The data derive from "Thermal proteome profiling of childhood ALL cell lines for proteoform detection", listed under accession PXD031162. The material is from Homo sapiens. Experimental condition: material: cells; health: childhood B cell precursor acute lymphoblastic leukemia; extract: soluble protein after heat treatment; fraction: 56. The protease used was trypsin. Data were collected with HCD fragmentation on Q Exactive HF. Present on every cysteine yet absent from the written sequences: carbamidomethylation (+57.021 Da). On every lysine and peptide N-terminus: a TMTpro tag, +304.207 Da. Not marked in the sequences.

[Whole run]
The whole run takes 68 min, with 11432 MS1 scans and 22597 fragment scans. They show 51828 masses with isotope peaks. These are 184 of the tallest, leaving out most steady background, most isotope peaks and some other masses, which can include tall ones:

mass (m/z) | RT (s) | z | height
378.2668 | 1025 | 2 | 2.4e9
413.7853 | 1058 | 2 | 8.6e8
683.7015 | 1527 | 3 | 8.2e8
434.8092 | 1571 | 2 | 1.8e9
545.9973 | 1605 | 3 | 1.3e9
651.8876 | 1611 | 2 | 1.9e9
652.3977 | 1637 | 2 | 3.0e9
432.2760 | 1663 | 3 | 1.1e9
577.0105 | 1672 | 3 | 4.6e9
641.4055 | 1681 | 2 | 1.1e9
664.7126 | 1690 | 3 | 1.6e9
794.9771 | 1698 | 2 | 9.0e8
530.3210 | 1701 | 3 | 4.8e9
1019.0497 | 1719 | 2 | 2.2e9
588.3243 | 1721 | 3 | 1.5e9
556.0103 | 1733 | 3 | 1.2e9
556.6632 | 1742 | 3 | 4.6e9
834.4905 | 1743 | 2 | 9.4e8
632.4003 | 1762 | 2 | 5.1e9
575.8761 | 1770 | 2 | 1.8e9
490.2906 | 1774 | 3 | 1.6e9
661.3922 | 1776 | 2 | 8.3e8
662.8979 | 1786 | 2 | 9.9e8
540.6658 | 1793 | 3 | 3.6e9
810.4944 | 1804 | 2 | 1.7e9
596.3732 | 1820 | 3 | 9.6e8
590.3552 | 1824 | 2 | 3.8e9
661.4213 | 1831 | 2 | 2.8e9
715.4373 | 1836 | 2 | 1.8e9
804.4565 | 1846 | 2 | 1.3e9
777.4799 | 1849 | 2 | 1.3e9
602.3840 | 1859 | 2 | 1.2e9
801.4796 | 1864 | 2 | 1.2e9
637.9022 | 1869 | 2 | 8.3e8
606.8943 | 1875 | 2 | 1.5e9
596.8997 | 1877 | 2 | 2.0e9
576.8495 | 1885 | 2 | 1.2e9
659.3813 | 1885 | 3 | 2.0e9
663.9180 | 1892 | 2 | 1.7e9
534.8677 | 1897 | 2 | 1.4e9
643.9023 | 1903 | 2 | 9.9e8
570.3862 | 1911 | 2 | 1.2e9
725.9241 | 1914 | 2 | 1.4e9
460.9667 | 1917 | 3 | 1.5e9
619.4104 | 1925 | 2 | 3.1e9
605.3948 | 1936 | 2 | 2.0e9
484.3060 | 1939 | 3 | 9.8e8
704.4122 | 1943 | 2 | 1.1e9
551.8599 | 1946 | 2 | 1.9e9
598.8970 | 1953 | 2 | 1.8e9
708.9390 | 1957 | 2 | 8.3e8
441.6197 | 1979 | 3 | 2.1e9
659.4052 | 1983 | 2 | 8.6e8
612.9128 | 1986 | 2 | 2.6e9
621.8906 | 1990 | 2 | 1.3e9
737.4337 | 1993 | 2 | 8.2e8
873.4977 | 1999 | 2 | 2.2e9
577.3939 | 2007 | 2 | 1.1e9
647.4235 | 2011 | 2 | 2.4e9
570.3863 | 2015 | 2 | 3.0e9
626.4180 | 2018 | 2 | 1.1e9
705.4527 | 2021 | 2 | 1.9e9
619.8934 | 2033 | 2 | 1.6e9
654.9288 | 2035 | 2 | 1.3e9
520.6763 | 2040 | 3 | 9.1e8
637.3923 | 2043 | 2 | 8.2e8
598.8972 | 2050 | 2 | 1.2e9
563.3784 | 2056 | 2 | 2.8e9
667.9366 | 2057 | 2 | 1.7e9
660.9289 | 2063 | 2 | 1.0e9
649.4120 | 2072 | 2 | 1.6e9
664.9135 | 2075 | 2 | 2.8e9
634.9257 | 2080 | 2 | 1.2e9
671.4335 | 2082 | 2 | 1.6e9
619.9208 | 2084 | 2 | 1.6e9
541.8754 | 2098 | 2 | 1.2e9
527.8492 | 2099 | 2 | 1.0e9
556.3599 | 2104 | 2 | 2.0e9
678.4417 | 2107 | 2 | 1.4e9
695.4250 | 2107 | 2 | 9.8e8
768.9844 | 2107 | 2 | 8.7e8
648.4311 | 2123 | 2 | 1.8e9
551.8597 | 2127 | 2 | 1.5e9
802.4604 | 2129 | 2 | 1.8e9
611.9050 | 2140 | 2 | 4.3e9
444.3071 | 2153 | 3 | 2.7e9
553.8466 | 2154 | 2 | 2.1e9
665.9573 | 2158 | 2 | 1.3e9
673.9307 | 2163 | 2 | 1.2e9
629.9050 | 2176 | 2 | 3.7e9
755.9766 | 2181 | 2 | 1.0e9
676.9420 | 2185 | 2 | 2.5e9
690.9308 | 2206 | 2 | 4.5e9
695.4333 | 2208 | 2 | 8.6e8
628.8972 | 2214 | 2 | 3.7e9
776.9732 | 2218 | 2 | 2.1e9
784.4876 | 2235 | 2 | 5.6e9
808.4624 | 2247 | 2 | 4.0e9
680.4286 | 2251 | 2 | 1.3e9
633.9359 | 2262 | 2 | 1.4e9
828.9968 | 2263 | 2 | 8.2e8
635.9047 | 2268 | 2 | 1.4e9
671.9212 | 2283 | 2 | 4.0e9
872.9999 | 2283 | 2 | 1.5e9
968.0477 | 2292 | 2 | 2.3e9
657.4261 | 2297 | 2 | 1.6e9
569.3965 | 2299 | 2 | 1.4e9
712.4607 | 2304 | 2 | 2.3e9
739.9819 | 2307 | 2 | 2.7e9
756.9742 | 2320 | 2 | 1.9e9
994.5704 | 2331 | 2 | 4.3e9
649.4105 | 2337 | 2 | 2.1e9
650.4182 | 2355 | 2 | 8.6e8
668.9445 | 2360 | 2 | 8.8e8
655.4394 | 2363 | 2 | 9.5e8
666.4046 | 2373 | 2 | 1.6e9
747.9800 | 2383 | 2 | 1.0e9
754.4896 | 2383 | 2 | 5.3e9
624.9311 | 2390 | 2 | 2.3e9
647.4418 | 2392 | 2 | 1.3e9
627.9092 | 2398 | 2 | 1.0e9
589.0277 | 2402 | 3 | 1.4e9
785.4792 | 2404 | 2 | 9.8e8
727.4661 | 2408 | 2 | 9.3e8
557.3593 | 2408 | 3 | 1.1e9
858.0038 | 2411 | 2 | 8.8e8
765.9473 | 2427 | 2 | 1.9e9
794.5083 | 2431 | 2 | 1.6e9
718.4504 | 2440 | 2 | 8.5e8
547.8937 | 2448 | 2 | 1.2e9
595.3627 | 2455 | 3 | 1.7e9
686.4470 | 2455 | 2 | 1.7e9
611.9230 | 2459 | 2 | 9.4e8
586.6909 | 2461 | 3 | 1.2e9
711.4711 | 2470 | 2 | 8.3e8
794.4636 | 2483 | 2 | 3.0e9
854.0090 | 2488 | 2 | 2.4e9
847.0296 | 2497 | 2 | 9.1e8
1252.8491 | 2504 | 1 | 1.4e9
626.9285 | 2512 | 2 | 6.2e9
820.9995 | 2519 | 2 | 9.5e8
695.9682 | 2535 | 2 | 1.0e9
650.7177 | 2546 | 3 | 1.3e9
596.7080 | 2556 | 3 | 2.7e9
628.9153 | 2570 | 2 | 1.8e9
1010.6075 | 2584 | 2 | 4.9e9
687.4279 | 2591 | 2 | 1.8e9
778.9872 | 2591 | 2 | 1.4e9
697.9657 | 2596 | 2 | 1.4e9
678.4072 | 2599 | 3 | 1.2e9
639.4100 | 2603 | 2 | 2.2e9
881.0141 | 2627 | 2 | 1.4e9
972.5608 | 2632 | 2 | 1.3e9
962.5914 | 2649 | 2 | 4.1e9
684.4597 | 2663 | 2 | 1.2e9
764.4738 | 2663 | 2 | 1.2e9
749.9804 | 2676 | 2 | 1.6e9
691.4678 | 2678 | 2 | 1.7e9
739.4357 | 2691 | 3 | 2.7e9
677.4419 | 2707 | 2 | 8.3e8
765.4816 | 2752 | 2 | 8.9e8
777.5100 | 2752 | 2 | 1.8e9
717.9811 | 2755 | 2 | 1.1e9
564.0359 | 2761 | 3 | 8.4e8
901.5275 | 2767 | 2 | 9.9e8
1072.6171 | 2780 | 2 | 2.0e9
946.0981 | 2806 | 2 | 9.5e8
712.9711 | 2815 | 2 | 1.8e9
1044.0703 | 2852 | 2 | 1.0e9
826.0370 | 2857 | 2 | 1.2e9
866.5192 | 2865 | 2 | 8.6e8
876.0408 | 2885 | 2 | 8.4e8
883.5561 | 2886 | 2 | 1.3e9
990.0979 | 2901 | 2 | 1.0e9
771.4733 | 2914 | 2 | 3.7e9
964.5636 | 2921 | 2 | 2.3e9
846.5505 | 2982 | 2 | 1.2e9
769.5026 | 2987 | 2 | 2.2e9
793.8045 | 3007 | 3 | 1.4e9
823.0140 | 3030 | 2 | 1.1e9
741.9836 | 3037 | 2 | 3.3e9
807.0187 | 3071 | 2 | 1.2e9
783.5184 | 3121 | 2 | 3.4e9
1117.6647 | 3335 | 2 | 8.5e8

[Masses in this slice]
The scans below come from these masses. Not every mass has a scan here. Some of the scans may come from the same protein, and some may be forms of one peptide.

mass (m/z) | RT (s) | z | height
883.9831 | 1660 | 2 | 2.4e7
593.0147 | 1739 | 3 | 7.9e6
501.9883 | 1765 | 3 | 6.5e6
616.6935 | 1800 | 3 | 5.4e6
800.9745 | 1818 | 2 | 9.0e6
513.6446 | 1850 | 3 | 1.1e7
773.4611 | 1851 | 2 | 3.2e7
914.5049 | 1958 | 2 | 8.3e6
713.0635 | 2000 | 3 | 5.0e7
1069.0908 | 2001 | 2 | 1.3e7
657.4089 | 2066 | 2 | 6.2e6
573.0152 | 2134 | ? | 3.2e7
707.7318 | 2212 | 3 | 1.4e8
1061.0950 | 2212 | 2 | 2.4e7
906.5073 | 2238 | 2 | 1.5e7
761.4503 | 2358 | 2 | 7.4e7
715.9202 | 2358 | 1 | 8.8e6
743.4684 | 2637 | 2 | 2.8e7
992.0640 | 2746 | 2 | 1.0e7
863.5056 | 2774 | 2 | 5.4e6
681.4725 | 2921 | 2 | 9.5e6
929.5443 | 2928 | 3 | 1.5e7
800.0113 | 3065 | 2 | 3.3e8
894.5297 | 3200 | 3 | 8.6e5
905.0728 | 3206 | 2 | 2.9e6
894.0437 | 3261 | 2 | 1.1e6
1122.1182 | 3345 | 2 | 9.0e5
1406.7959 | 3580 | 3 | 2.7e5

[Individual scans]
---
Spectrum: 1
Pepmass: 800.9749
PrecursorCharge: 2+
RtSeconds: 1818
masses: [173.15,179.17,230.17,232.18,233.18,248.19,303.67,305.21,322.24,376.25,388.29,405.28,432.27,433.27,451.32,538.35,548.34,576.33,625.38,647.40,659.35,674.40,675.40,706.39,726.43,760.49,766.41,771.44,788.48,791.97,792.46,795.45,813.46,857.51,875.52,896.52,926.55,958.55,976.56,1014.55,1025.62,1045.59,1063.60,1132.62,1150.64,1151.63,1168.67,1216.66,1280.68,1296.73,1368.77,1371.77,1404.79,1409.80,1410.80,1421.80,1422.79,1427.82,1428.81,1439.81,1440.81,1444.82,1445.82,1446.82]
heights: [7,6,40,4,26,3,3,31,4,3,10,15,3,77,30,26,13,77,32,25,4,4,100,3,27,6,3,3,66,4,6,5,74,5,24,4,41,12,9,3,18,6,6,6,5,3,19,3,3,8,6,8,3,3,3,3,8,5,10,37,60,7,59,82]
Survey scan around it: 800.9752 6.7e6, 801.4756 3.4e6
Suggested sequence: QE[Methyl]VISTSSK
Confidence: probable, 90%
Next best: n/a
Protein: Small ribosomal subunit protein RACK1 (RACK1, P63244)
Fragment annotation: 305.21 (cleaved tag); 405.28 (a1); 433.27 (b1); 451.32 (y1); 538.35 (y2); 548.34 (a2); 576.33 (b2); 625.38 (y3); 647.40 (a3); 675.40 (b3); 726.43 (y4); 760.49 (a4); 788.48 (b4); 791.97 (precursor-18(2+)); 792.46 (precursor-17(2+)); 795.45 (y5-18); 813.46 (y5); 857.51 (b5-18); 875.52 (b5); 926.55 (y6); 958.55 (b6-18); 976.56 (b6); 1025.62 (y7); 1045.59 (b7-18); 1063.60 (b7); 1132.62 (b8-18); 1168.67 (y8)

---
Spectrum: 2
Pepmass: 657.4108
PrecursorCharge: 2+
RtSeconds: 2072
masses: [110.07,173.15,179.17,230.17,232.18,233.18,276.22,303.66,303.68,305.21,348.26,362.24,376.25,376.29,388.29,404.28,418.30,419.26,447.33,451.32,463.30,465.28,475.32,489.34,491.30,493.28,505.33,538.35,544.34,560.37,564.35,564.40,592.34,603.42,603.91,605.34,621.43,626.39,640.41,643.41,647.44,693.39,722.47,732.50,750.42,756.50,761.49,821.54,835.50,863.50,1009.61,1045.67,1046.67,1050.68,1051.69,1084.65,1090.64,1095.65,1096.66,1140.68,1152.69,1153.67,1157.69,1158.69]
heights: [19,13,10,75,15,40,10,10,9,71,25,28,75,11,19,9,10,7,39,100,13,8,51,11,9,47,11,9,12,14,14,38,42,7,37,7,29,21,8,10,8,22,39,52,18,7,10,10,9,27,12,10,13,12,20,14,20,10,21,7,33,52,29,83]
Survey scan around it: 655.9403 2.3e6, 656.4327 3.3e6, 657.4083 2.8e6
Suggested sequence: GMVTGLK
Confidence: confident, 99%
Next best: n/a
Protein: FGGY carbohydrate kinase domain-containing protein (FGGY, Q96C11)
Fragment annotation: 305.21 (cleaved tag); 362.24 (b1); 451.32 (y1); 465.28 (a2); 493.28 (b2); 564.35 (a3); 564.40 (y2); 592.34 (b3); 603.42 (y3-18); 621.43 (y3); 693.39 (b4); 722.47 (y4); 750.42 (b5); 821.54 (y5); 835.50 (a6); 863.50 (b6)

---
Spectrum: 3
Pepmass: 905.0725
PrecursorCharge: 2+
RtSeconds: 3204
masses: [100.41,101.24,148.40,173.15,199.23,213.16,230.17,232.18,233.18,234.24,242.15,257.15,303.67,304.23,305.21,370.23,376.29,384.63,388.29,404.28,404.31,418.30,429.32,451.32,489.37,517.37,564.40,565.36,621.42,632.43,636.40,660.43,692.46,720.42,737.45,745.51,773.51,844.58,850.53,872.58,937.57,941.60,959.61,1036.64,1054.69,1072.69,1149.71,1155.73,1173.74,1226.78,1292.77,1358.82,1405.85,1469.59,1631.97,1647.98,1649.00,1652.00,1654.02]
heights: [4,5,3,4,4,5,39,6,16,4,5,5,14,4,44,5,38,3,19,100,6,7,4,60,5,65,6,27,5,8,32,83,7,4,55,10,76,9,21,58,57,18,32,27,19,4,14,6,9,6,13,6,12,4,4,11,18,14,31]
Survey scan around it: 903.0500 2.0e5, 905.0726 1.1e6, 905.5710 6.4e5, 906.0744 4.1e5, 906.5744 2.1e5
Suggested sequence: VLE[Methyl]LVSITANK
Confidence: probable, 90%
Next best: n/a
Protein: Serine hydroxymethyltransferase, mitochondrial (SHMT2, P34897)
Fragment annotation: 213.16 (internal LV); 257.15 (internal LE[Methyl]); 305.21 (cleaved tag); 370.23 (internal LE[Methyl]L); 376.29 (a1); 404.28 (b1); 451.32 (y1); 489.37 (a2); 517.37 (b2); 565.36 (y2); 632.43 (a3); 636.40 (y3); 660.43 (b3); 720.42 (y4-17); 737.45 (y4); 745.51 (a4); 773.51 (b4); 844.58 (a5); 850.53 (y5); 872.58 (b5); 937.57 (y6); 941.60 (b6-18); 959.61 (b6); 1036.64 (y7); 1054.69 (b7-18); 1072.69 (b7); 1149.71 (y8); 1155.73 (b8-18); 1173.74 (b8); 1226.78 (b9-18); 1292.77 (y9); 1358.82 (b10); 1405.85 (y10)

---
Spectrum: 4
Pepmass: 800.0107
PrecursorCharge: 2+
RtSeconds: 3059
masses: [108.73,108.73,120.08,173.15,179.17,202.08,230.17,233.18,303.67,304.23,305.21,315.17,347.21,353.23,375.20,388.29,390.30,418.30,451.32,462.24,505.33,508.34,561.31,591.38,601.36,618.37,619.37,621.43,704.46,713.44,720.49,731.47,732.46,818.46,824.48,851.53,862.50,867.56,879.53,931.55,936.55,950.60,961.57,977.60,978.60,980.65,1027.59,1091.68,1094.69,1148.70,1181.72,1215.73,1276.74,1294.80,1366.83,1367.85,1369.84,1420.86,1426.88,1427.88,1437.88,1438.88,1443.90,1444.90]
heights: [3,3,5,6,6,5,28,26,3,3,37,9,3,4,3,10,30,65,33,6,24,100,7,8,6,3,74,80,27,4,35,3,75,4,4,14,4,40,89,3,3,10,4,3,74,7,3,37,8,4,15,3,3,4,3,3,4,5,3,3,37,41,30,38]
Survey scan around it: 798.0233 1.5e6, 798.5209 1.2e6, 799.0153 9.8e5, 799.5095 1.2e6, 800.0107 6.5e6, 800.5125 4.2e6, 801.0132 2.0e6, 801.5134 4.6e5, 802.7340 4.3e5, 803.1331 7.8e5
Suggested sequence: LSNIFVIGK
Confidence: confident, 99%
Next best: n/a
Protein: Small ribosomal subunit protein eS4, X isoform (RPS4X, P62701)
Fragment annotation: 120.08 (immonium F); 202.08 (internal SN); 305.21 (cleaved tag); 315.17 (internal SNI); 375.20 (internal NIF); 390.30 (a1); 418.30 (b1); 451.32 (y1); 462.24 (internal SNIF); 505.33 (b2); 508.34 (y2); 591.38 (a3); 601.36 (b3-18); 619.37 (b3); 621.43 (y3); 704.46 (a4); 720.49 (y4); 732.46 (b4); 851.53 (a5); 862.50 (b5-17); 867.56 (y5); 879.53 (b5); 950.60 (a6); 961.57 (b6-17); 978.60 (b6); 980.65 (y6); 1091.68 (b7); 1094.69 (y7); 1148.70 (b8); 1181.72 (y8)

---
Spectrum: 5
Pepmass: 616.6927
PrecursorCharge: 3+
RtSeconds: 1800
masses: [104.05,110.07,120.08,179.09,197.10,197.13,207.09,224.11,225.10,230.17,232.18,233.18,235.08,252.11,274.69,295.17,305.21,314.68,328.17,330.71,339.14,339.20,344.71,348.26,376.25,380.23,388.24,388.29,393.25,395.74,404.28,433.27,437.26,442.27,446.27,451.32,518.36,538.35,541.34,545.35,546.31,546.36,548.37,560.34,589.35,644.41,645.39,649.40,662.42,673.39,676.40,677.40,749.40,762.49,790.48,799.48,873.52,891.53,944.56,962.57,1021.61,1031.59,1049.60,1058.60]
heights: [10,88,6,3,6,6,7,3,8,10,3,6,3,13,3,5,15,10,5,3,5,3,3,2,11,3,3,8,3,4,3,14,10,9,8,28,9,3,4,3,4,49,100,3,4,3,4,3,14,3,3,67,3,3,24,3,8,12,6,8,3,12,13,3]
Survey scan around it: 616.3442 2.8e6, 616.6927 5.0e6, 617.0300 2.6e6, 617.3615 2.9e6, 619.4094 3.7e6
Suggested sequence: AGIMITASHNPK
Confidence: confident, 99%
Next best: n/a
Protein: Phosphopentomutase (PGM2, Q96G03)
Fragment annotation: 104.05 (immonium M); 110.07 (immonium H); 197.10 (internal SH-28); 207.09 (internal SH-18); 224.11 (internal HN-28); 225.10 (internal SH); 252.11 (internal HN); 274.69 (y2(2+)); 305.21 (cleaved tag); 339.14 (internal SHN); 348.26 (a1); 376.25 (b1); 433.27 (b2); 451.32 (y1); 518.36 (a3); 546.36 (b3); 548.37 (y2); 644.41 (y3-18); 645.39 (y3-17); 649.40 (a4); 662.42 (y3); 677.40 (b4); 762.49 (a5); 790.48 (b5); 799.48 (y4); 873.52 (b6-18); 891.53 (b6); 944.56 (b7-18); 962.57 (b7); 1021.61 (a8); 1031.59 (b8-18); 1049.60 (b8); 1058.60 (y7)

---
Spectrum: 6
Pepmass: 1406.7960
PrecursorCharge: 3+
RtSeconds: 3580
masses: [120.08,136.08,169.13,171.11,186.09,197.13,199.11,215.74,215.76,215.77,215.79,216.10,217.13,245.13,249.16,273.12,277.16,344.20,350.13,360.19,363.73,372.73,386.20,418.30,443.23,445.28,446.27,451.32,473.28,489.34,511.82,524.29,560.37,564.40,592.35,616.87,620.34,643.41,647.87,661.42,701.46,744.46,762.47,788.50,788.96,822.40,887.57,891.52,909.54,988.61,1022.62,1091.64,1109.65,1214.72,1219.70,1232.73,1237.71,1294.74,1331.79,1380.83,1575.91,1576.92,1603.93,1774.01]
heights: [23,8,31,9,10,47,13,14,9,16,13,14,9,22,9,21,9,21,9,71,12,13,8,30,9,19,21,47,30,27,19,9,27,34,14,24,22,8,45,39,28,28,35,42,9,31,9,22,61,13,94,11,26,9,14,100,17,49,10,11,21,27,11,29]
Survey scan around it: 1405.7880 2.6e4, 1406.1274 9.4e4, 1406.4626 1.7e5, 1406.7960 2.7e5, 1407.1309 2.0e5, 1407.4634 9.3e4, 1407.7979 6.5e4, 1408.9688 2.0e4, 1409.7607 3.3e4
Suggested sequence: LAATTFISQGIPVYLFSDITPTPFVPFTVSHLK picked at isotope +2
Confidence: confident, 99%
Next best: n/a
Protein: Phosphopentomutase (PGM2, Q96G03)
Fragment annotation: 120.08 (immonium F); 136.08 (immonium Y); 169.13 (internal PV-28); 171.11 (internal GI); 186.09 (internal QG); 197.13 (internal PV); 199.11 (internal TP); 216.10 (internal SQ); 217.13 (internal PF-28); 245.13 (internal PF); 249.16 (internal YL-28); 273.12 (internal SQG); 277.16 (internal YL); 344.20 (internal PFV); 350.13 (internal FSD); 360.19 (internal PVY); 386.20 (internal ISQG); 418.30 (b1); 443.23 (internal PTPF); 451.32 (y1); 473.28 (internal IPVY); 489.34 (b2); 560.37 (b3); 564.40 (y2); 616.87 (y8(2+)); 620.34 (internal PVYLF); 643.41 (b4-18); 661.42 (b4); 701.46 (y3); 744.46 (b5-18); 762.47 (b5); 788.50 (y4); 887.57 (y5); 891.52 (b6-18); 909.54 (b6); 988.61 (y6); 1022.62 (b7); 1091.64 (b8-18); 1109.65 (b8); 1214.72 (y8-18); 1219.70 (b9-18); 1232.73 (y8); 1237.71 (b9); 1294.74 (b10); 1331.79 (y9); 1603.93 (b13); 1774.01 (y13)

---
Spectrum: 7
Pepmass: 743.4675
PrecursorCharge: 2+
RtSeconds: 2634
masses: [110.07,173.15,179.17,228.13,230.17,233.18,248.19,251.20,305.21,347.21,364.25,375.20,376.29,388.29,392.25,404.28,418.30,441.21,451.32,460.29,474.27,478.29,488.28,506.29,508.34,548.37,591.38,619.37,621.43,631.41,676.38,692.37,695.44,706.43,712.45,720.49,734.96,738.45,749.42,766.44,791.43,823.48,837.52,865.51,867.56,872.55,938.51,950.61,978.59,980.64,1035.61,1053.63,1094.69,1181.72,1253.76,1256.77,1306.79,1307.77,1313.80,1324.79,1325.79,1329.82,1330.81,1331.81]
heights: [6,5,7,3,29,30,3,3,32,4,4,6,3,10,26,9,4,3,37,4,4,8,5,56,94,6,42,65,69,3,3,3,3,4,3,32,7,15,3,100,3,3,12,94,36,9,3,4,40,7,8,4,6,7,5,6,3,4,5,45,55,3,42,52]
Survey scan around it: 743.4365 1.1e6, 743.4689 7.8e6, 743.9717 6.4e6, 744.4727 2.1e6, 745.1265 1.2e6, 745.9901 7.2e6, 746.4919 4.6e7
Relative to scan 4, the neutral mass is about 113.09 Da lighter. Shared peaks include scan 4's y1, y2, y3, y4, y5, y6 and y7. Shifted by that mass: scan 4's b2 to 392.25 (b1 here), b3 to 506.29 (b2 here), b4 to 619.37 (b3 here), b5 to 766.44 (b4 here), b6 to 865.51 (b5 here).
Suggested sequence: SNIFVIGK
Confidence: confident, 99%
Next best: n/a
Protein: Small ribosomal subunit protein eS4, X isoform (RPS4X, P62701)
Fragment annotation: 228.13 (internal NI); 305.21 (cleaved tag); 364.25 (a1); 375.20 (internal NIF); 392.25 (b1); 451.32 (y1); 474.27 (internal NIFV); 478.29 (a2); 488.28 (b2-18); 506.29 (b2); 508.34 (y2); 591.38 (a3); 619.37 (b3); 621.43 (y3); 720.49 (y4); 734.96 (precursor-17(2+)); 738.45 (a4); 749.42 (b4-17); 766.44 (b4); 837.52 (a5); 865.51 (b5); 867.56 (y5); 950.61 (a6); 978.59 (b6); 980.64 (y6); 1035.61 (b7); 1094.69 (y7)

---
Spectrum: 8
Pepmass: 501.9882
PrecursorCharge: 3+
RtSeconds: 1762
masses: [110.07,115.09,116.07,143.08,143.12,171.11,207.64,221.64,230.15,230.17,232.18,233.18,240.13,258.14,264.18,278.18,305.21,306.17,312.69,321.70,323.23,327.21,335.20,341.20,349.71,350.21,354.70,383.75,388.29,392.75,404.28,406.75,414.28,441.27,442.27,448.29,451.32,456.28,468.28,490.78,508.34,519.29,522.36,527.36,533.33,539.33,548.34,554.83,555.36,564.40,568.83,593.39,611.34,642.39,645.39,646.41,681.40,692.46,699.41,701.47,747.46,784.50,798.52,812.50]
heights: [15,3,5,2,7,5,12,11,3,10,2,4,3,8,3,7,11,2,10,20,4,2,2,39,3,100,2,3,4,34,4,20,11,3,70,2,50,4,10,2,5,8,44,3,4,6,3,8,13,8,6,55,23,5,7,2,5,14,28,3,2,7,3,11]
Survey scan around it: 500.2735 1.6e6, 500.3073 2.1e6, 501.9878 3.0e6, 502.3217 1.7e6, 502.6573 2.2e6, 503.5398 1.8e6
Suggested sequence: HISGLVAAK
Confidence: confident, 99%
Next best: n/a
Protein: Serine hydroxymethyltransferase, mitochondrial (SHMT2, P34897)
Fragment annotation: 110.07 (immonium H); 115.09 (internal AA-28); 143.08 (internal AA); 143.12 (internal GL-28); 171.11 (internal GL); 221.64 (b1(2+)); 240.13 (internal ISG-18); 258.14 (internal ISG); 278.18 (b2(2+)); 305.21 (cleaved tag); 312.69 (b3-18(2+)); 321.70 (b3(2+)); 341.20 (b4-18(2+)); 350.21 (b4(2+)); 406.75 (b5(2+)); 414.28 (a1); 442.27 (b1); 451.32 (y1); 456.28 (b6(2+)); 522.36 (y2); 527.36 (a2); 555.36 (b2); 593.39 (y3); 642.39 (b3); 681.40 (b4-18); 692.46 (y4); 699.41 (b4); 784.50 (a5); 812.50 (b5)

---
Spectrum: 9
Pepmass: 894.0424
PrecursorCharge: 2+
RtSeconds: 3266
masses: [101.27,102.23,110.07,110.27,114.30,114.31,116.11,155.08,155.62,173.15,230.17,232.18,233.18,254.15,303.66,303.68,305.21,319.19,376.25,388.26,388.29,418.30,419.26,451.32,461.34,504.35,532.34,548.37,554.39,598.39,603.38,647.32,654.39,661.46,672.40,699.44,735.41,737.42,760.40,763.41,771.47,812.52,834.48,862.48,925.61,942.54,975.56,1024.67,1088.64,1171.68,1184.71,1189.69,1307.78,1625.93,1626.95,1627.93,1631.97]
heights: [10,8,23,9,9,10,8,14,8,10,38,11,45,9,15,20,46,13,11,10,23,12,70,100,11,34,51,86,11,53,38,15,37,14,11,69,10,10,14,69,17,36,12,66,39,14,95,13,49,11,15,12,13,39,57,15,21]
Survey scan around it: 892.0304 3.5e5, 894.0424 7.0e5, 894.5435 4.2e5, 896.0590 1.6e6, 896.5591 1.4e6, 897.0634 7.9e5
Suggested sequence: NIACVILTFK
Confidence: confident, 99%
Next best: n/a
Protein: Glucose-6-phosphate 1-dehydrogenase (G6PD, P11413)
Fragment annotation: 305.21 (cleaved tag); 419.26 (b1); 451.32 (y1); 504.35 (a2); 532.34 (b2); 598.39 (y2); 603.38 (b3); 699.44 (y3); 763.41 (b4); 812.52 (y4); 834.48 (a5); 862.48 (b5); 925.61 (y5); 975.56 (b6); 1024.67 (y6); 1088.64 (b7); 1171.68 (b8-18); 1184.71 (y7); 1189.69 (b8)

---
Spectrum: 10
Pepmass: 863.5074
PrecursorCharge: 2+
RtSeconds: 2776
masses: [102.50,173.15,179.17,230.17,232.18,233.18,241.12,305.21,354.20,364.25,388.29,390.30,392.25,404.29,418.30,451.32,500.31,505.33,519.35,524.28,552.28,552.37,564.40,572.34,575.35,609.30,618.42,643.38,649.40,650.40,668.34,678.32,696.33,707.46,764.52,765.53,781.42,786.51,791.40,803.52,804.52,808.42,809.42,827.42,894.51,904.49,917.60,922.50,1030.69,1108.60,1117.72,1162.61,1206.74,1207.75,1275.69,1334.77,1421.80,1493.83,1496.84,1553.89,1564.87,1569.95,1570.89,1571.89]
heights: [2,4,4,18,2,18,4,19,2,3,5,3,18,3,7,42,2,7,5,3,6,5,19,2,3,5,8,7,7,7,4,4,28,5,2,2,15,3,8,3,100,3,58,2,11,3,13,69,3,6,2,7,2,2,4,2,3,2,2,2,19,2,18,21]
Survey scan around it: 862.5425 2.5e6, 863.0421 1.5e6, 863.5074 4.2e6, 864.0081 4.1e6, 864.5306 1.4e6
Suggested sequence: SCGSLLPE[Methyl]LK
Confidence: probable, 90%
Next best: n/a
Protein: Leucine-rich PPR motif-containing protein, mitochondrial (LRPPRC, P42704)
Fragment annotation: 241.12 (internal PE[Methyl]); 305.21 (cleaved tag); 354.20 (internal LPE[Methyl]); 364.25 (a1); 392.25 (b1); 451.32 (y1); 524.28 (a2); 552.28 (b2); 564.40 (y2); 609.30 (b3); 668.34 (a4); 678.32 (b4-18); 696.33 (b4); 707.46 (y3); 781.42 (a5); 786.51 (y4-18); 791.40 (b5-18); 804.52 (y4); 809.42 (b5); 894.51 (a6); 904.49 (b6-18); 917.60 (y5); 922.50 (b6); 1030.69 (y6); 1117.72 (y7); 1162.61 (b8); 1275.69 (b9); 1334.77 (y9)

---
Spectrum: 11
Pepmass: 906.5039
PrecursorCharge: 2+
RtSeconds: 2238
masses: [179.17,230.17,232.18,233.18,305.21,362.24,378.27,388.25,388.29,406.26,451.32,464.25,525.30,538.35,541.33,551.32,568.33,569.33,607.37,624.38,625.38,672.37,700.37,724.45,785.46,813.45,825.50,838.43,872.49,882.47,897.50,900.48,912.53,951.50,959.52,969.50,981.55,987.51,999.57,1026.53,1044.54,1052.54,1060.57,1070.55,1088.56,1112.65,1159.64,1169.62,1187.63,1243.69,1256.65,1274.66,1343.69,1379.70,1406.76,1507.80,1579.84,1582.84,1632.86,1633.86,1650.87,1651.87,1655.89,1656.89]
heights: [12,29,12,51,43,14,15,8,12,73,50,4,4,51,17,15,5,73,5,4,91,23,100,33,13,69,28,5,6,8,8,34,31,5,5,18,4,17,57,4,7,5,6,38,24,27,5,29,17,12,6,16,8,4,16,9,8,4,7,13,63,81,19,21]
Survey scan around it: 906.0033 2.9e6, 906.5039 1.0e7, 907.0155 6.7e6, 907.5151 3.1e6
Suggested sequence: TYMLSSTVSSK
Confidence: confident, 99%
Next best: n/a
Protein: Phosphopentomutase (PGM2, Q96G03)
Fragment annotation: 305.21 (cleaved tag); 378.27 (a1); 406.26 (b1); 451.32 (y1); 538.35 (y2); 541.33 (a2); 551.32 (b2-18); 569.33 (b2); 607.37 (y3-18); 625.38 (y3); 672.37 (a3); 700.37 (b3); 724.45 (y4); 785.46 (a4); 813.45 (b4); 825.50 (y5); 872.49 (a5); 882.47 (b5-18); 897.50 (precursor-18(2+)); 900.48 (b5); 912.53 (y6); 959.52 (a6); 969.50 (b6-18); 981.55 (y7-18); 987.51 (b6); 999.57 (y7); 1060.57 (a7); 1070.55 (b7-18); 1088.56 (b7); 1112.65 (y8); 1159.64 (a8); 1169.62 (b8-18); 1187.63 (b8); 1243.69 (y9); 1256.65 (b9-18); 1274.66 (b9); 1343.69 (b10-18); 1406.76 (y10)

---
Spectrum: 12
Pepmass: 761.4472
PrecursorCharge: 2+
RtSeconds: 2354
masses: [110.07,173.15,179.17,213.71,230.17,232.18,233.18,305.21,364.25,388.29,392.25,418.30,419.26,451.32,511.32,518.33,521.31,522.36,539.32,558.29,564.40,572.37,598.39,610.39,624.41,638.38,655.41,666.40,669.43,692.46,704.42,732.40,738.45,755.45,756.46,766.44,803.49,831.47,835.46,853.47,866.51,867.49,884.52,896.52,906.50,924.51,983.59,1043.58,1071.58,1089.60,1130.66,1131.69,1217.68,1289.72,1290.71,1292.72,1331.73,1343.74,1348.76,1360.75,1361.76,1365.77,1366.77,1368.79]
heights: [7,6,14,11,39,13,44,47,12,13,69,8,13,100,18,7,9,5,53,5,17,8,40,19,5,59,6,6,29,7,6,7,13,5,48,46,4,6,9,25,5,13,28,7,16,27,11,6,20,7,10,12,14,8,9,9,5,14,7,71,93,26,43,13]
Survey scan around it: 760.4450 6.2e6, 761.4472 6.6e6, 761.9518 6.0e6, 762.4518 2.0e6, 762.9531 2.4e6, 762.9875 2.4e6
Suggested sequence: SFVQSAFK
Confidence: confident, 99%
Next best: n/a
Protein: Phosphopentomutase (PGM2, Q96G03)
Fragment annotation: 305.21 (cleaved tag); 364.25 (a1); 392.25 (b1); 451.32 (y1); 511.32 (a2); 521.31 (b2-18); 539.32 (b2); 598.39 (y2); 610.39 (a3); 638.38 (b3); 669.43 (y3); 738.45 (y4-18); 756.46 (y4); 766.44 (b4); 835.46 (b5-18); 853.47 (b5); 866.51 (y5-18); 867.49 (y5-17); 884.52 (y5); 896.52 (a6); 906.50 (b6-18); 924.51 (b6); 983.59 (y6); 1043.58 (a7); 1071.58 (b7); 1130.66 (y7)

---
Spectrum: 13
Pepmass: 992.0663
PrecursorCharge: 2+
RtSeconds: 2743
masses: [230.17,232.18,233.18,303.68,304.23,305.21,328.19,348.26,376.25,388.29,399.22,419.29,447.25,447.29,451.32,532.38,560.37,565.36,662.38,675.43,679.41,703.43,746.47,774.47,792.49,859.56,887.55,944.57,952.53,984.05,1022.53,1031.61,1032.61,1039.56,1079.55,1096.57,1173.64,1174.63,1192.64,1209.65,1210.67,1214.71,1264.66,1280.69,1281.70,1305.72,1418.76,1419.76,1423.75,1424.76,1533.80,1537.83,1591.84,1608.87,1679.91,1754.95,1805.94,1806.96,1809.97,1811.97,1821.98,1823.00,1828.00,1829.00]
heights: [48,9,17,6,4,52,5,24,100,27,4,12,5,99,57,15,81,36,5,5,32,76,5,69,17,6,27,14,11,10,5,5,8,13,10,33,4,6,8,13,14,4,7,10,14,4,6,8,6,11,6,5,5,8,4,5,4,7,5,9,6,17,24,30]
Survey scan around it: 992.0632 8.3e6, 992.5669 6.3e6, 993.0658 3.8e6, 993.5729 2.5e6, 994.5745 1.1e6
Suggested sequence: AALE[Methyl]ALGSCLNNK
Confidence: probable, 90%
Next best: n/a
Protein: Serine hydroxymethyltransferase, mitochondrial (SHMT2, P34897)
Fragment annotation: 305.21 (cleaved tag); 328.19 (internal ALE[Methyl]); 348.26 (a1); 376.25 (b1); 399.22 (internal ALE[Methyl]A); 419.29 (a2); 447.29 (b2); 451.32 (y1); 532.38 (a3); 560.37 (b3); 565.36 (y2); 662.38 (y3-17); 675.43 (a4); 679.41 (y3); 703.43 (b4); 746.47 (a5); 774.47 (b5); 792.49 (y4); 859.56 (a6); 887.55 (b6); 944.57 (b7); 952.53 (y5); 1022.53 (y6-17); 1031.61 (b8); 1039.56 (y6); 1079.55 (y7-17); 1096.57 (y7); 1173.64 (b9-18); 1192.64 (y8-17); 1209.65 (y8); 1210.67 (y8 13C); 1280.69 (y9); 1281.70 (y9 13C); 1418.76 (b11); 1419.76 (b11 13C); 1423.75 (y10)

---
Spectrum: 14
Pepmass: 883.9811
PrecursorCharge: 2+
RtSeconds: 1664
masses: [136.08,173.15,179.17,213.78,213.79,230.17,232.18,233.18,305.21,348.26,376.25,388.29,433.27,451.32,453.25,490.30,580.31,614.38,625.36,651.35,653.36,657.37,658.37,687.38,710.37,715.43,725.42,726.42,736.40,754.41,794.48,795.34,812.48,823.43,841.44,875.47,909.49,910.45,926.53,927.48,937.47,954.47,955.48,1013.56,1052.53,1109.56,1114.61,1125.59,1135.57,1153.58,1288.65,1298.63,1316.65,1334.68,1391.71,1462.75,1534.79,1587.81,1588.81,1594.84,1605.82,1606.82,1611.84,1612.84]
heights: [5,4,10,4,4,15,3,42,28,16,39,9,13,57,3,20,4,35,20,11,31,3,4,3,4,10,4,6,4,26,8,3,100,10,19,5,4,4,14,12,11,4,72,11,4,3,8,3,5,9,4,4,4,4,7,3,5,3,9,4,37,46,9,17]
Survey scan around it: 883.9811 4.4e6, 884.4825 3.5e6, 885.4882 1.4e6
Suggested sequence: AGGYTSNPTYK
Confidence: confident, 99%
Next best: n/a
Protein: Mitochondrial peptide methionine sulfoxide reductase (MSRA, Q9UJ68)
Fragment annotation: 136.08 (immonium Y); 305.21 (cleaved tag); 348.26 (a1); 376.25 (b1); 433.27 (b2); 451.32 (y1); 490.30 (b3); 614.38 (y2); 625.36 (a4); 653.36 (b4); 715.43 (y3); 726.42 (a5); 736.40 (b5-18); 754.41 (b5); 794.48 (y4-18); 812.48 (y4); 823.43 (b6-18); 841.44 (b6); 875.47 (precursor-17(2+)); 909.49 (y5-17); 926.53 (y5); 927.48 (a7); 937.47 (b7-18); 955.48 (b7); 1013.56 (y6); 1052.53 (b8); 1114.61 (y7); 1125.59 (a9); 1135.57 (b9-18); 1153.58 (b9); 1288.65 (a10); 1298.63 (b10-18); 1316.65 (b10); 1334.68 (y9); 1391.71 (y10)

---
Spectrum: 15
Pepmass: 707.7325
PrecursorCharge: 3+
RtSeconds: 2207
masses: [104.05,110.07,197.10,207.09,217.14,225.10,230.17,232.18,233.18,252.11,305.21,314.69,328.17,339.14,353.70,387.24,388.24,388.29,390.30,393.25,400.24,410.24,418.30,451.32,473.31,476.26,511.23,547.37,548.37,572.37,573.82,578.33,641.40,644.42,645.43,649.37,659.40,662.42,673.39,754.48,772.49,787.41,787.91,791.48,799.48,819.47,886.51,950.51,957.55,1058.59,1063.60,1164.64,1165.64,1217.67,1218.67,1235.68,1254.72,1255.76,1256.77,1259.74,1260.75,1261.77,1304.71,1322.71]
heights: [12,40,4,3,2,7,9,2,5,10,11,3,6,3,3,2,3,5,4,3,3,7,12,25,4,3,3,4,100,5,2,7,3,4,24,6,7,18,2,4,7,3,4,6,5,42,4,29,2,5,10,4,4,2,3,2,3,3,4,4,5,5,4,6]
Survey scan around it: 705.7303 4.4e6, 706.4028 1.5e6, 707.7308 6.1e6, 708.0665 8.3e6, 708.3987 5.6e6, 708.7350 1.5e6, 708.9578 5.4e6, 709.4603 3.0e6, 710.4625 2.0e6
Relative to scan 5, the neutral mass is about 273.12 Da heavier. Shared peaks include that scan's y1, y2, y3, y4 and y7. Shifted by that mass: scan 5's b1 to 649.37 (b3 here), b3 to 819.47 (b5 here), b4 to 950.51 (b6 here), b5 to 1063.60 (b7 here), b6 to 1164.64 (b8 here).
Suggested sequence: LCAGIMITASHNPK
Confidence: confident, 99%
Next best: n/a
Protein: Phosphopentomutase (PGM2, Q96G03)
Fragment annotation: 104.05 (immonium M); 110.07 (immonium H); 197.10 (internal SH-28); 207.09 (internal SH-18); 225.10 (internal SH); 252.11 (internal HN); 305.21 (cleaved tag); 339.14 (internal SHN); 390.30 (a1); 400.24 (y4(2+)); 418.30 (b1); 451.32 (y1); 548.37 (y2); 578.33 (b2); 649.37 (b3); 662.42 (y3); 787.41 (b12(2+)); 787.91 (b12(2+) 13C); 791.48 (a5); 799.48 (y4); 819.47 (b5); 886.51 (y5); 950.51 (b6); 957.55 (y6); 1058.59 (y7); 1063.60 (b7); 1164.64 (b8); 1165.64 (b8 13C); 1217.67 (b9-18); 1218.67 (b9-18 13C); 1235.68 (b9); 1304.71 (b10-18); 1322.71 (b10)

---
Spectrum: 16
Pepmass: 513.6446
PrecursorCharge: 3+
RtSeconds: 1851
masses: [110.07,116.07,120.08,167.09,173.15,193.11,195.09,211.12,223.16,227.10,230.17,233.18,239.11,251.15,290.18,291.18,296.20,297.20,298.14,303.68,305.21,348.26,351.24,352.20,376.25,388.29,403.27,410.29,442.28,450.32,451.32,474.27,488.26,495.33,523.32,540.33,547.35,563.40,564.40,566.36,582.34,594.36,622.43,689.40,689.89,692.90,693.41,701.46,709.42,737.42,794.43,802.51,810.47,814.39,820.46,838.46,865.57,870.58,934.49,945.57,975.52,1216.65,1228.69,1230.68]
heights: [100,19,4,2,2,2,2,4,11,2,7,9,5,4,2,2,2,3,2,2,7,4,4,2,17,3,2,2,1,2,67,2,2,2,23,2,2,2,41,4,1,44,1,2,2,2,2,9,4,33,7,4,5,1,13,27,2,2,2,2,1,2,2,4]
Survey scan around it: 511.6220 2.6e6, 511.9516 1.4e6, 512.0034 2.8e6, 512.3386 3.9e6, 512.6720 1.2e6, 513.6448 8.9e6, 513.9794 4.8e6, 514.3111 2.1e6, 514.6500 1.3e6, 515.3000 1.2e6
Suggested sequence: AFAE[Methyl]THIK
Confidence: probable, 90%
Next best: n/a
Protein: Leucine-rich PPR motif-containing protein, mitochondrial (LRPPRC, P42704)
Fragment annotation: 110.07 (immonium H); 120.08 (immonium F); 211.12 (internal TH-28); 223.16 (internal HI-28); 239.11 (internal TH); 251.15 (internal HI); 305.21 (cleaved tag); 348.26 (a1); 351.24 (y3(2+)); 352.20 (internal THI); 376.25 (b1); 451.32 (y1); 488.26 (b6(2+)); 495.33 (a2); 523.32 (b2); 564.40 (y2); 566.36 (a3); 582.34 (y7(2+)); 594.36 (b3); 701.46 (y3); 709.42 (a4); 737.42 (b4); 802.51 (y4); 810.47 (a5); 820.46 (b5-18); 838.46 (b5); 945.57 (y5); 975.52 (b6)

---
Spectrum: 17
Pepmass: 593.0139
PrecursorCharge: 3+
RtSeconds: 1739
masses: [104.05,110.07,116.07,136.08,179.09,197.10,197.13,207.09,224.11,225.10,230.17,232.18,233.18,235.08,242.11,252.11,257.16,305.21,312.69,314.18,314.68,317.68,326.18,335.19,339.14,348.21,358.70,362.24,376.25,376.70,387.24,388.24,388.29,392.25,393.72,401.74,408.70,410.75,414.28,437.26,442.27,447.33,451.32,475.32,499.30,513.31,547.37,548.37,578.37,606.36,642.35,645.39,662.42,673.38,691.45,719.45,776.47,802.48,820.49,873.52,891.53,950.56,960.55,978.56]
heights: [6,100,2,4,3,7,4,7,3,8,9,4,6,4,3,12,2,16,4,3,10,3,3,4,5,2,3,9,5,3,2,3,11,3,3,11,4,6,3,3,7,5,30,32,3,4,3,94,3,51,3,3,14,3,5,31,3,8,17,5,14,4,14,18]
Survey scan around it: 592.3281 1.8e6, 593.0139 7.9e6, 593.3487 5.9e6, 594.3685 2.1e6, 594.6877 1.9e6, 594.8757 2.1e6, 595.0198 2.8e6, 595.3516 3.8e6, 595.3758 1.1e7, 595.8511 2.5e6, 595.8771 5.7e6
Compared with scan 5, this peptide measures about 71.04 Da lighter. The peaks in common include that scan's y1, y2 and y3. Moved by the same mass: that scan's b2 to 362.24 (b1 here), b3 to 475.32 (b2 here), b4 to 606.36 (b3 here), b5 to 719.45 (b4 here), b6 to 820.49 (b5 here).
Suggested sequence: GIMITASHNPK
Confidence: confident, 99%
Next best: n/a
Protein: Phosphopentomutase (PGM2, Q96G03)
Fragment annotation: 104.05 (immonium M); 110.07 (immonium H); 197.10 (internal SH-28); 207.09 (internal SH-18); 224.11 (internal HN-28); 225.10 (internal SH); 252.11 (internal HN); 305.21 (cleaved tag); 339.14 (internal SHN); 362.24 (b1); 447.33 (a2); 451.32 (y1); 475.32 (b2); 548.37 (y2); 578.37 (a3); 606.36 (b3); 645.39 (y3-17); 662.42 (y3); 691.45 (a4); 719.45 (b4); 802.48 (b5-18); 820.49 (b5); 873.52 (b6-18); 891.53 (b6); 950.56 (a7); 960.55 (b7-18); 978.56 (b7)

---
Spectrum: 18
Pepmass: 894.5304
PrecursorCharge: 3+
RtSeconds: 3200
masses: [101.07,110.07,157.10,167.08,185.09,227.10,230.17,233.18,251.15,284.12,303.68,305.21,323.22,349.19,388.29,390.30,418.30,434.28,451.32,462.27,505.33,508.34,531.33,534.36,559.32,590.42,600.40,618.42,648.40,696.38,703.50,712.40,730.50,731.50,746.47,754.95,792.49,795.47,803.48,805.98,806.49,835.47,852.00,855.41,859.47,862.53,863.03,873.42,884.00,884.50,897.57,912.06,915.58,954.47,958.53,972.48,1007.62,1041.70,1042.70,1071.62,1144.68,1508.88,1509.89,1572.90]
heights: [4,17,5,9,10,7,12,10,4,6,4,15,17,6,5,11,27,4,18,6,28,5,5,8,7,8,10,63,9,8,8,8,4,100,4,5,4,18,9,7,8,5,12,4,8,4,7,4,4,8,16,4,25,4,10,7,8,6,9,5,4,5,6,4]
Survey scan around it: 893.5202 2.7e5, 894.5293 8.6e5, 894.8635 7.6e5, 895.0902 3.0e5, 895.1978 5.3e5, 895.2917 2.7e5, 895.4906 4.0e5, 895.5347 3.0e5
Suggested sequence: LSLIPSPPPGPLHLVFNM[Oxidation]K
Confidence: confident, 99%
Next best: n/a
Protein: DENN domain-containing protein 3 (DENND3, A2RUS2)
Fragment annotation: 110.07 (immonium H); 157.10 (internal PS-28); 167.08 (internal PS-18); 185.09 (internal PS); 251.15 (internal LH); 305.21 (cleaved tag); 349.19 (internal PPPG); 390.30 (a1); 418.30 (b1); 451.32 (y1); 462.27 (internal PPGPL); 505.33 (b2); 534.36 (y2-64); 559.32 (internal PPPGPL); 590.42 (a3); 600.40 (b3-18); 618.42 (b3); 648.40 (y3-64); 703.50 (a4); 712.40 (y3); 731.50 (b4); 795.47 (y4-64); 803.48 (y12-64(2+)); 805.98 (b13(2+)); 806.49 (b13(2+) 13C); 835.47 (y12(2+)); 852.00 (y13-64(2+)); 859.47 (y4); 862.53 (b14(2+)); 863.03 (b14(2+) 13C); 884.00 (y13(2+)); 884.50 (y13(2+) 13C); 897.57 (b6-18); 912.06 (b15(2+)); 915.58 (b6); 958.53 (y5); 1007.62 (y6-64); 1071.62 (y6); 1144.68 (y7-64); 1508.88 (y11-64); 1509.89 (y11-64 13C); 1572.90 (y11)

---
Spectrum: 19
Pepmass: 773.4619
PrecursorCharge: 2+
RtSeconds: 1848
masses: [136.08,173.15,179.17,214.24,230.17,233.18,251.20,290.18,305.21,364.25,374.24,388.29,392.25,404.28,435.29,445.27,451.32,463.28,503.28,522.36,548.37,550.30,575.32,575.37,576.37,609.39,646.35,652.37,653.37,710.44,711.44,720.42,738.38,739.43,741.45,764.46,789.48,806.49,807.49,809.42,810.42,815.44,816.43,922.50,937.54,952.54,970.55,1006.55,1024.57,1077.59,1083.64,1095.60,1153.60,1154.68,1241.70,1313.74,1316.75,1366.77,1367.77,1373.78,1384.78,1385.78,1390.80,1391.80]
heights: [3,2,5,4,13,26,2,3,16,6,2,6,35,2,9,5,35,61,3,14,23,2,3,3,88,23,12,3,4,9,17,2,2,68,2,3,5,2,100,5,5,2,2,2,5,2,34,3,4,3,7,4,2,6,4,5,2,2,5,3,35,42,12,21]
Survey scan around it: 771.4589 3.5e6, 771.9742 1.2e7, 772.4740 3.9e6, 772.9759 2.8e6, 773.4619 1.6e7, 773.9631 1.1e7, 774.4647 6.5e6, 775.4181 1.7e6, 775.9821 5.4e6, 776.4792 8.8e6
Suggested sequence: SAIYPTSAK
Confidence: confident, 99%
Next best: n/a
Protein: Mitochondrial peptide methionine sulfoxide reductase (MSRA, Q9UJ68)
Fragment annotation: 136.08 (immonium Y); 305.21 (cleaved tag); 364.25 (a1); 392.25 (b1); 435.29 (a2); 445.27 (b2-18); 451.32 (y1); 463.28 (b2); 522.36 (y2); 548.37 (a3); 576.37 (b3); 609.39 (y3); 710.44 (y4); 711.44 (a4); 739.43 (b4); 764.46 (precursor-18(2+)); 789.48 (y5-18); 807.49 (y5); 937.54 (b6); 952.54 (y6-18); 970.55 (y6); 1006.55 (b7-18); 1024.57 (b7); 1077.59 (b8-18); 1083.64 (y7); 1095.60 (b8); 1154.68 (y8)

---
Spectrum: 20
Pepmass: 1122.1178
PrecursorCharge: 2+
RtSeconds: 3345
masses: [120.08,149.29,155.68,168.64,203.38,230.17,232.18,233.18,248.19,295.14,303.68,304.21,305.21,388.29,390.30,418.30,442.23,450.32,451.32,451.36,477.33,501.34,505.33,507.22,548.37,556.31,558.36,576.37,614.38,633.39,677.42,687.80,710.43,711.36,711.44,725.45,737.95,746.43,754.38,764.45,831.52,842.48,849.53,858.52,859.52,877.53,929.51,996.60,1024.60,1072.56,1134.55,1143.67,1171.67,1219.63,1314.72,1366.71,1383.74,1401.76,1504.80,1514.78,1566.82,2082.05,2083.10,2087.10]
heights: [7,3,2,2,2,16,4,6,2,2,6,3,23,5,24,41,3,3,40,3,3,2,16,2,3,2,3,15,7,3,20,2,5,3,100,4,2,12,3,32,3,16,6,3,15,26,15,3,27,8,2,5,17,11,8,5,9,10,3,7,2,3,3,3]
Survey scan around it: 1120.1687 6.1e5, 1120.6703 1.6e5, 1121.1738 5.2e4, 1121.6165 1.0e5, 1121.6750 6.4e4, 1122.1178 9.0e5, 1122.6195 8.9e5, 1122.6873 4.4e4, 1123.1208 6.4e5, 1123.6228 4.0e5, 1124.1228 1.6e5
Suggested sequence: ISATSIFFE[Methyl]SMPYK
Confidence: probable, 90%
Next best: n/a
Protein: Serine hydroxymethyltransferase, mitochondrial (SHMT2, P34897) (or a close relative)
Fragment annotation: 120.08 (immonium F); 295.14 (internal FF); 305.21 (cleaved tag); 390.30 (a1); 418.30 (b1); 451.32 (y1); 477.33 (a2); 505.33 (b2); 548.37 (a3); 558.36 (b3-18); 576.37 (b3); 614.38 (y2); 677.42 (b4); 711.44 (y3); 746.43 (b5-18); 764.45 (b5); 842.48 (y4); 849.53 (a6); 859.52 (b6-18); 877.53 (b6); 929.51 (y5); 996.60 (a7); 1024.60 (b7); 1072.56 (y6); 1143.67 (a8); 1171.67 (b8); 1219.63 (y7); 1314.72 (b9); 1366.71 (y8); 1383.74 (b10-18); 1401.76 (b10); 1514.78 (b11-18); 1566.82 (y10)

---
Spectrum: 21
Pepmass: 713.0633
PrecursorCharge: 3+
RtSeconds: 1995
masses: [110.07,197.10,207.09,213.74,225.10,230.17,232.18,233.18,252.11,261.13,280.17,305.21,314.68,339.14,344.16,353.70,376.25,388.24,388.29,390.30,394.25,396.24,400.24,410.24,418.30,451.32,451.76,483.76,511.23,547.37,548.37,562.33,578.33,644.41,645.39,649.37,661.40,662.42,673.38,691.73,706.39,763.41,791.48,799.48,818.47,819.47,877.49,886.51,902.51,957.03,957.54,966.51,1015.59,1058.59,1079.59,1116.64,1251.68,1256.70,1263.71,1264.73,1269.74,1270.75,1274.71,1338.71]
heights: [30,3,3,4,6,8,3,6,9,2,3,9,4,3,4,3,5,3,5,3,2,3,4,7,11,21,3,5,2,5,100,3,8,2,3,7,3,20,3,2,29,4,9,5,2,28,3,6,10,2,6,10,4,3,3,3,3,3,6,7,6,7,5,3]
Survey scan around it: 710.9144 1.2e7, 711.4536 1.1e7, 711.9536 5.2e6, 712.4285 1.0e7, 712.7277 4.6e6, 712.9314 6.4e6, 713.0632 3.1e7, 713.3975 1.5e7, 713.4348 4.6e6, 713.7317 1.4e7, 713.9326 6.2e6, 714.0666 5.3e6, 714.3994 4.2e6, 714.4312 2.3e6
Compared with scan 15, the neutral mass is about 15.99 Da heavier. Recurring here: scan 15's y1, y2, y3, y4, y4(2+), y5, y6 and y7. Shifted by that mass: scan 15's b6 to 966.51, b7 to 1079.59, b9 to 1251.68, b10 to 1338.71.
Suggested sequence: LCAGIM[Oxidation]ITASHNPK
Confidence: confident, 99%
Next best: n/a
Protein: Phosphopentomutase (PGM2, Q96G03)
Fragment annotation: 110.07 (immonium H); 197.10 (internal SH-28); 207.09 (internal SH-18); 225.10 (internal SH); 252.11 (internal HN); 261.13 (internal IM[Oxidation]); 305.21 (cleaved tag); 339.14 (internal SHN); 390.30 (a1); 400.24 (y4(2+)); 418.30 (b1); 451.32 (y1); 548.37 (y2); 578.33 (b2); 644.41 (y3-18); 645.39 (y3-17); 649.37 (b3); 662.42 (y3); 691.73 (precursor-64(3+)); 706.39 (b4); 791.48 (a5); 799.48 (y4); 819.47 (b5); 886.51 (y5); 902.51 (b6-64); 957.54 (y6); 966.51 (b6); 1015.59 (b7-64); 1058.59 (y7); 1079.59 (b7); 1116.64 (b8-64); 1251.68 (b9); 1274.71 (b10-64); 1338.71 (b10)

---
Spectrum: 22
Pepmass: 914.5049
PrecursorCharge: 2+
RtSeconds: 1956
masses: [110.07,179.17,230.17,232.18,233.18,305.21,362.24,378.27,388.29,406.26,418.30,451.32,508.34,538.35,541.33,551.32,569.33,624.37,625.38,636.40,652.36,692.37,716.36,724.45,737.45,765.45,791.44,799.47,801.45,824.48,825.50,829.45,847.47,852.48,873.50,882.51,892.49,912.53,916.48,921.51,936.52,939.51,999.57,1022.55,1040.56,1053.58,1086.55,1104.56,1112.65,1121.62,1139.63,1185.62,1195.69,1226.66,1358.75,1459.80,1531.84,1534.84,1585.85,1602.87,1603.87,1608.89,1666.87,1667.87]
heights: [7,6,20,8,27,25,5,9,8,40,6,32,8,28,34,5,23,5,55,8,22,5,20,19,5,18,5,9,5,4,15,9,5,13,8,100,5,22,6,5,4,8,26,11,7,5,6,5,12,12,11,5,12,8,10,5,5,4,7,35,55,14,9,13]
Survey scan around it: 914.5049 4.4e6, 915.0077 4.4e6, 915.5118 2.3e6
Compared with scan 11, the neutral mass is about 16.00 Da heavier. The peaks in common include that scan's y1, y2, y3, y4, y5, y6, y7 and y8. Shifted by that mass: scan 11's b3 to 716.36, b4 to 829.45, b5 to 916.48, b7 to 1104.56.
Suggested sequence: TYM[Oxidation]LSSTVSSK
Confidence: confident, 99%
Next best: n/a
Protein: Phosphopentomutase (PGM2, Q96G03)
Fragment annotation: 305.21 (cleaved tag); 378.27 (a1); 406.26 (b1); 451.32 (y1); 538.35 (y2); 541.33 (a2); 551.32 (b2-18); 569.33 (b2); 625.38 (y3); 652.36 (b3-64); 716.36 (b3); 724.45 (y4); 765.45 (b4-64); 801.45 (a4); 825.50 (y5); 829.45 (b4); 852.48 (b5-64); 882.51 (precursor-64(2+)); 912.53 (y6); 916.48 (b5); 939.51 (b6-64); 999.57 (y7); 1040.56 (b7-64); 1086.55 (b7-18); 1104.56 (b7); 1112.65 (y8); 1139.63 (b8-64); 1185.62 (b8-18); 1195.69 (y9-64); 1226.66 (b9-64); 1358.75 (y10-64)

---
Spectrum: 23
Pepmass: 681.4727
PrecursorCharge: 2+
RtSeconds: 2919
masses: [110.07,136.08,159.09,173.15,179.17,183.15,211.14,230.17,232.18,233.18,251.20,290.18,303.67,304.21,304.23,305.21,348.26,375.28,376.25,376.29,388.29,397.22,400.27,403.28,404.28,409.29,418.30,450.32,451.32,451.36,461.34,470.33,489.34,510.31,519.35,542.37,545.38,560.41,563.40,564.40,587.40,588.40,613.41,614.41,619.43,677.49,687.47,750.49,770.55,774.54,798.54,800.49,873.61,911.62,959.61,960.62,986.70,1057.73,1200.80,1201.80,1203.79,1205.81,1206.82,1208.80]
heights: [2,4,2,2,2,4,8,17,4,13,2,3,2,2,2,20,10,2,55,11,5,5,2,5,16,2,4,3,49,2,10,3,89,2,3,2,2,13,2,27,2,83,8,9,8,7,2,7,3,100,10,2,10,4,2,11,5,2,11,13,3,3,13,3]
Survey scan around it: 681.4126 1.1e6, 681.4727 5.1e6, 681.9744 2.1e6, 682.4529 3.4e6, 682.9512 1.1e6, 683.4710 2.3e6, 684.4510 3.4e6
Suggested sequence: ALVPLLK
Confidence: confident, 99%
Next best: n/a
Protein: S-adenosylmethionine decarboxylase proenzyme (AMD1, P17707)
Fragment annotation: 183.15 (internal PL-28); 211.14 (internal PL); 305.21 (cleaved tag); 348.26 (a1); 376.25 (b1); 451.32 (y1); 461.34 (a2); 489.34 (b2); 560.41 (a3); 564.40 (y2); 588.40 (b3); 677.49 (y3); 770.55 (a5); 774.54 (y4); 798.54 (b5); 873.61 (y5); 911.62 (b6); 986.70 (y6)

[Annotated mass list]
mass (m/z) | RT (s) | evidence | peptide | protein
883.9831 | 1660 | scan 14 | AGGYTSNPTYK | MSRA
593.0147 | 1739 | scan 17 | GIMITASHNPK | PGM2
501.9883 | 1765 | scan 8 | HISGLVAAK | SHMT2
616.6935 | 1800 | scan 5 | AGIMITASHNPK | PGM2
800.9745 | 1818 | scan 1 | QE[Methyl]VISTSSK | RACK1
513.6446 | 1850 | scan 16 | AFAE[Methyl]THIK | LRPPRC
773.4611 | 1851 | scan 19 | SAIYPTSAK | MSRA
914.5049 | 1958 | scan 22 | TYM[Oxidation]LSSTVSSK | PGM2
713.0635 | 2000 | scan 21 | LCAGIM[Oxidation]ITASHNPK | PGM2
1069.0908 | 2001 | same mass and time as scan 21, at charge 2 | LCAGIM[Oxidation]ITASHNPK | PGM2
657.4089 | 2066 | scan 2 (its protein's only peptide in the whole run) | GMVTGLK | FGGY (rests on one peptide)
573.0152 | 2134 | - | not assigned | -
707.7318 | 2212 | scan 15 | LCAGIMITASHNPK | PGM2
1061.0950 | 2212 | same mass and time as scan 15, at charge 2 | LCAGIMITASHNPK | PGM2
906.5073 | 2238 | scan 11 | TYMLSSTVSSK | PGM2
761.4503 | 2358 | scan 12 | SFVQSAFK | PGM2
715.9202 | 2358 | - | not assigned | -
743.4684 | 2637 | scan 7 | SNIFVIGK | RPS4X
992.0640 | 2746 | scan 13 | AALE[Methyl]ALGSCLNNK | SHMT2
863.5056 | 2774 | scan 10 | SCGSLLPE[Methyl]LK | LRPPRC
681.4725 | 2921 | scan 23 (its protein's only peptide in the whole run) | ALVPLLK | AMD1 (rests on one peptide)
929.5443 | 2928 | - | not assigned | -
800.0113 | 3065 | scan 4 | LSNIFVIGK | RPS4X
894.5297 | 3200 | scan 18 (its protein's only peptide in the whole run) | LSLIPSPPPGPLHLVFNM[Oxidation]K | DENND3 (rests on one peptide)
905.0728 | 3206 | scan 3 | VLE[Methyl]LVSITANK | SHMT2
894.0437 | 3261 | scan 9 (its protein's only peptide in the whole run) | NIACVILTFK | G6PD (rests on one peptide)
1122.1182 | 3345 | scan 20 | ISATSIFFE[Methyl]SMPYK | SHMT2 (or a close relative)
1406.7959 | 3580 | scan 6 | LAATTFISQGIPVYLFSDITPTPFVPFTVSHLK picked at isotope +2 | PGM2

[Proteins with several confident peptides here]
- Scans 3, 8, 13 and 20: 4 peptides of Serine hydroxymethyltransferase, mitochondrial (SHMT2, P34897). These scans cover residues 83-95, 183-196, 254-262 and 399-409 of its 504 residues. 1 of the peptides could also come from a close relative.
- Scans 4 and 7: 2 peptides of Small ribosomal subunit protein eS4, X isoform (RPS4X, P62701). These scans cover residues 222-230 of its 263 residues.
- Scans 5, 6, 11, 12, 15, 17, 21 and 22: 6 peptides of Phosphopentomutase (PGM2, Q96G03). These scans cover residues 123-169, 261-268 and 372-382 of its 612 residues.
- Scans 10 and 16: 2 peptides of Leucine-rich PPR motif-containing protein, mitochondrial (LRPPRC, P42704). These scans cover residues 129-138 and 1091-1098 of its 1394 residues.
- Scans 14 and 19: 2 peptides of Mitochondrial peptide methionine sulfoxide reductase (MSRA, Q9UJ68). These scans cover residues 96-106 and 159-167 of its 235 residues.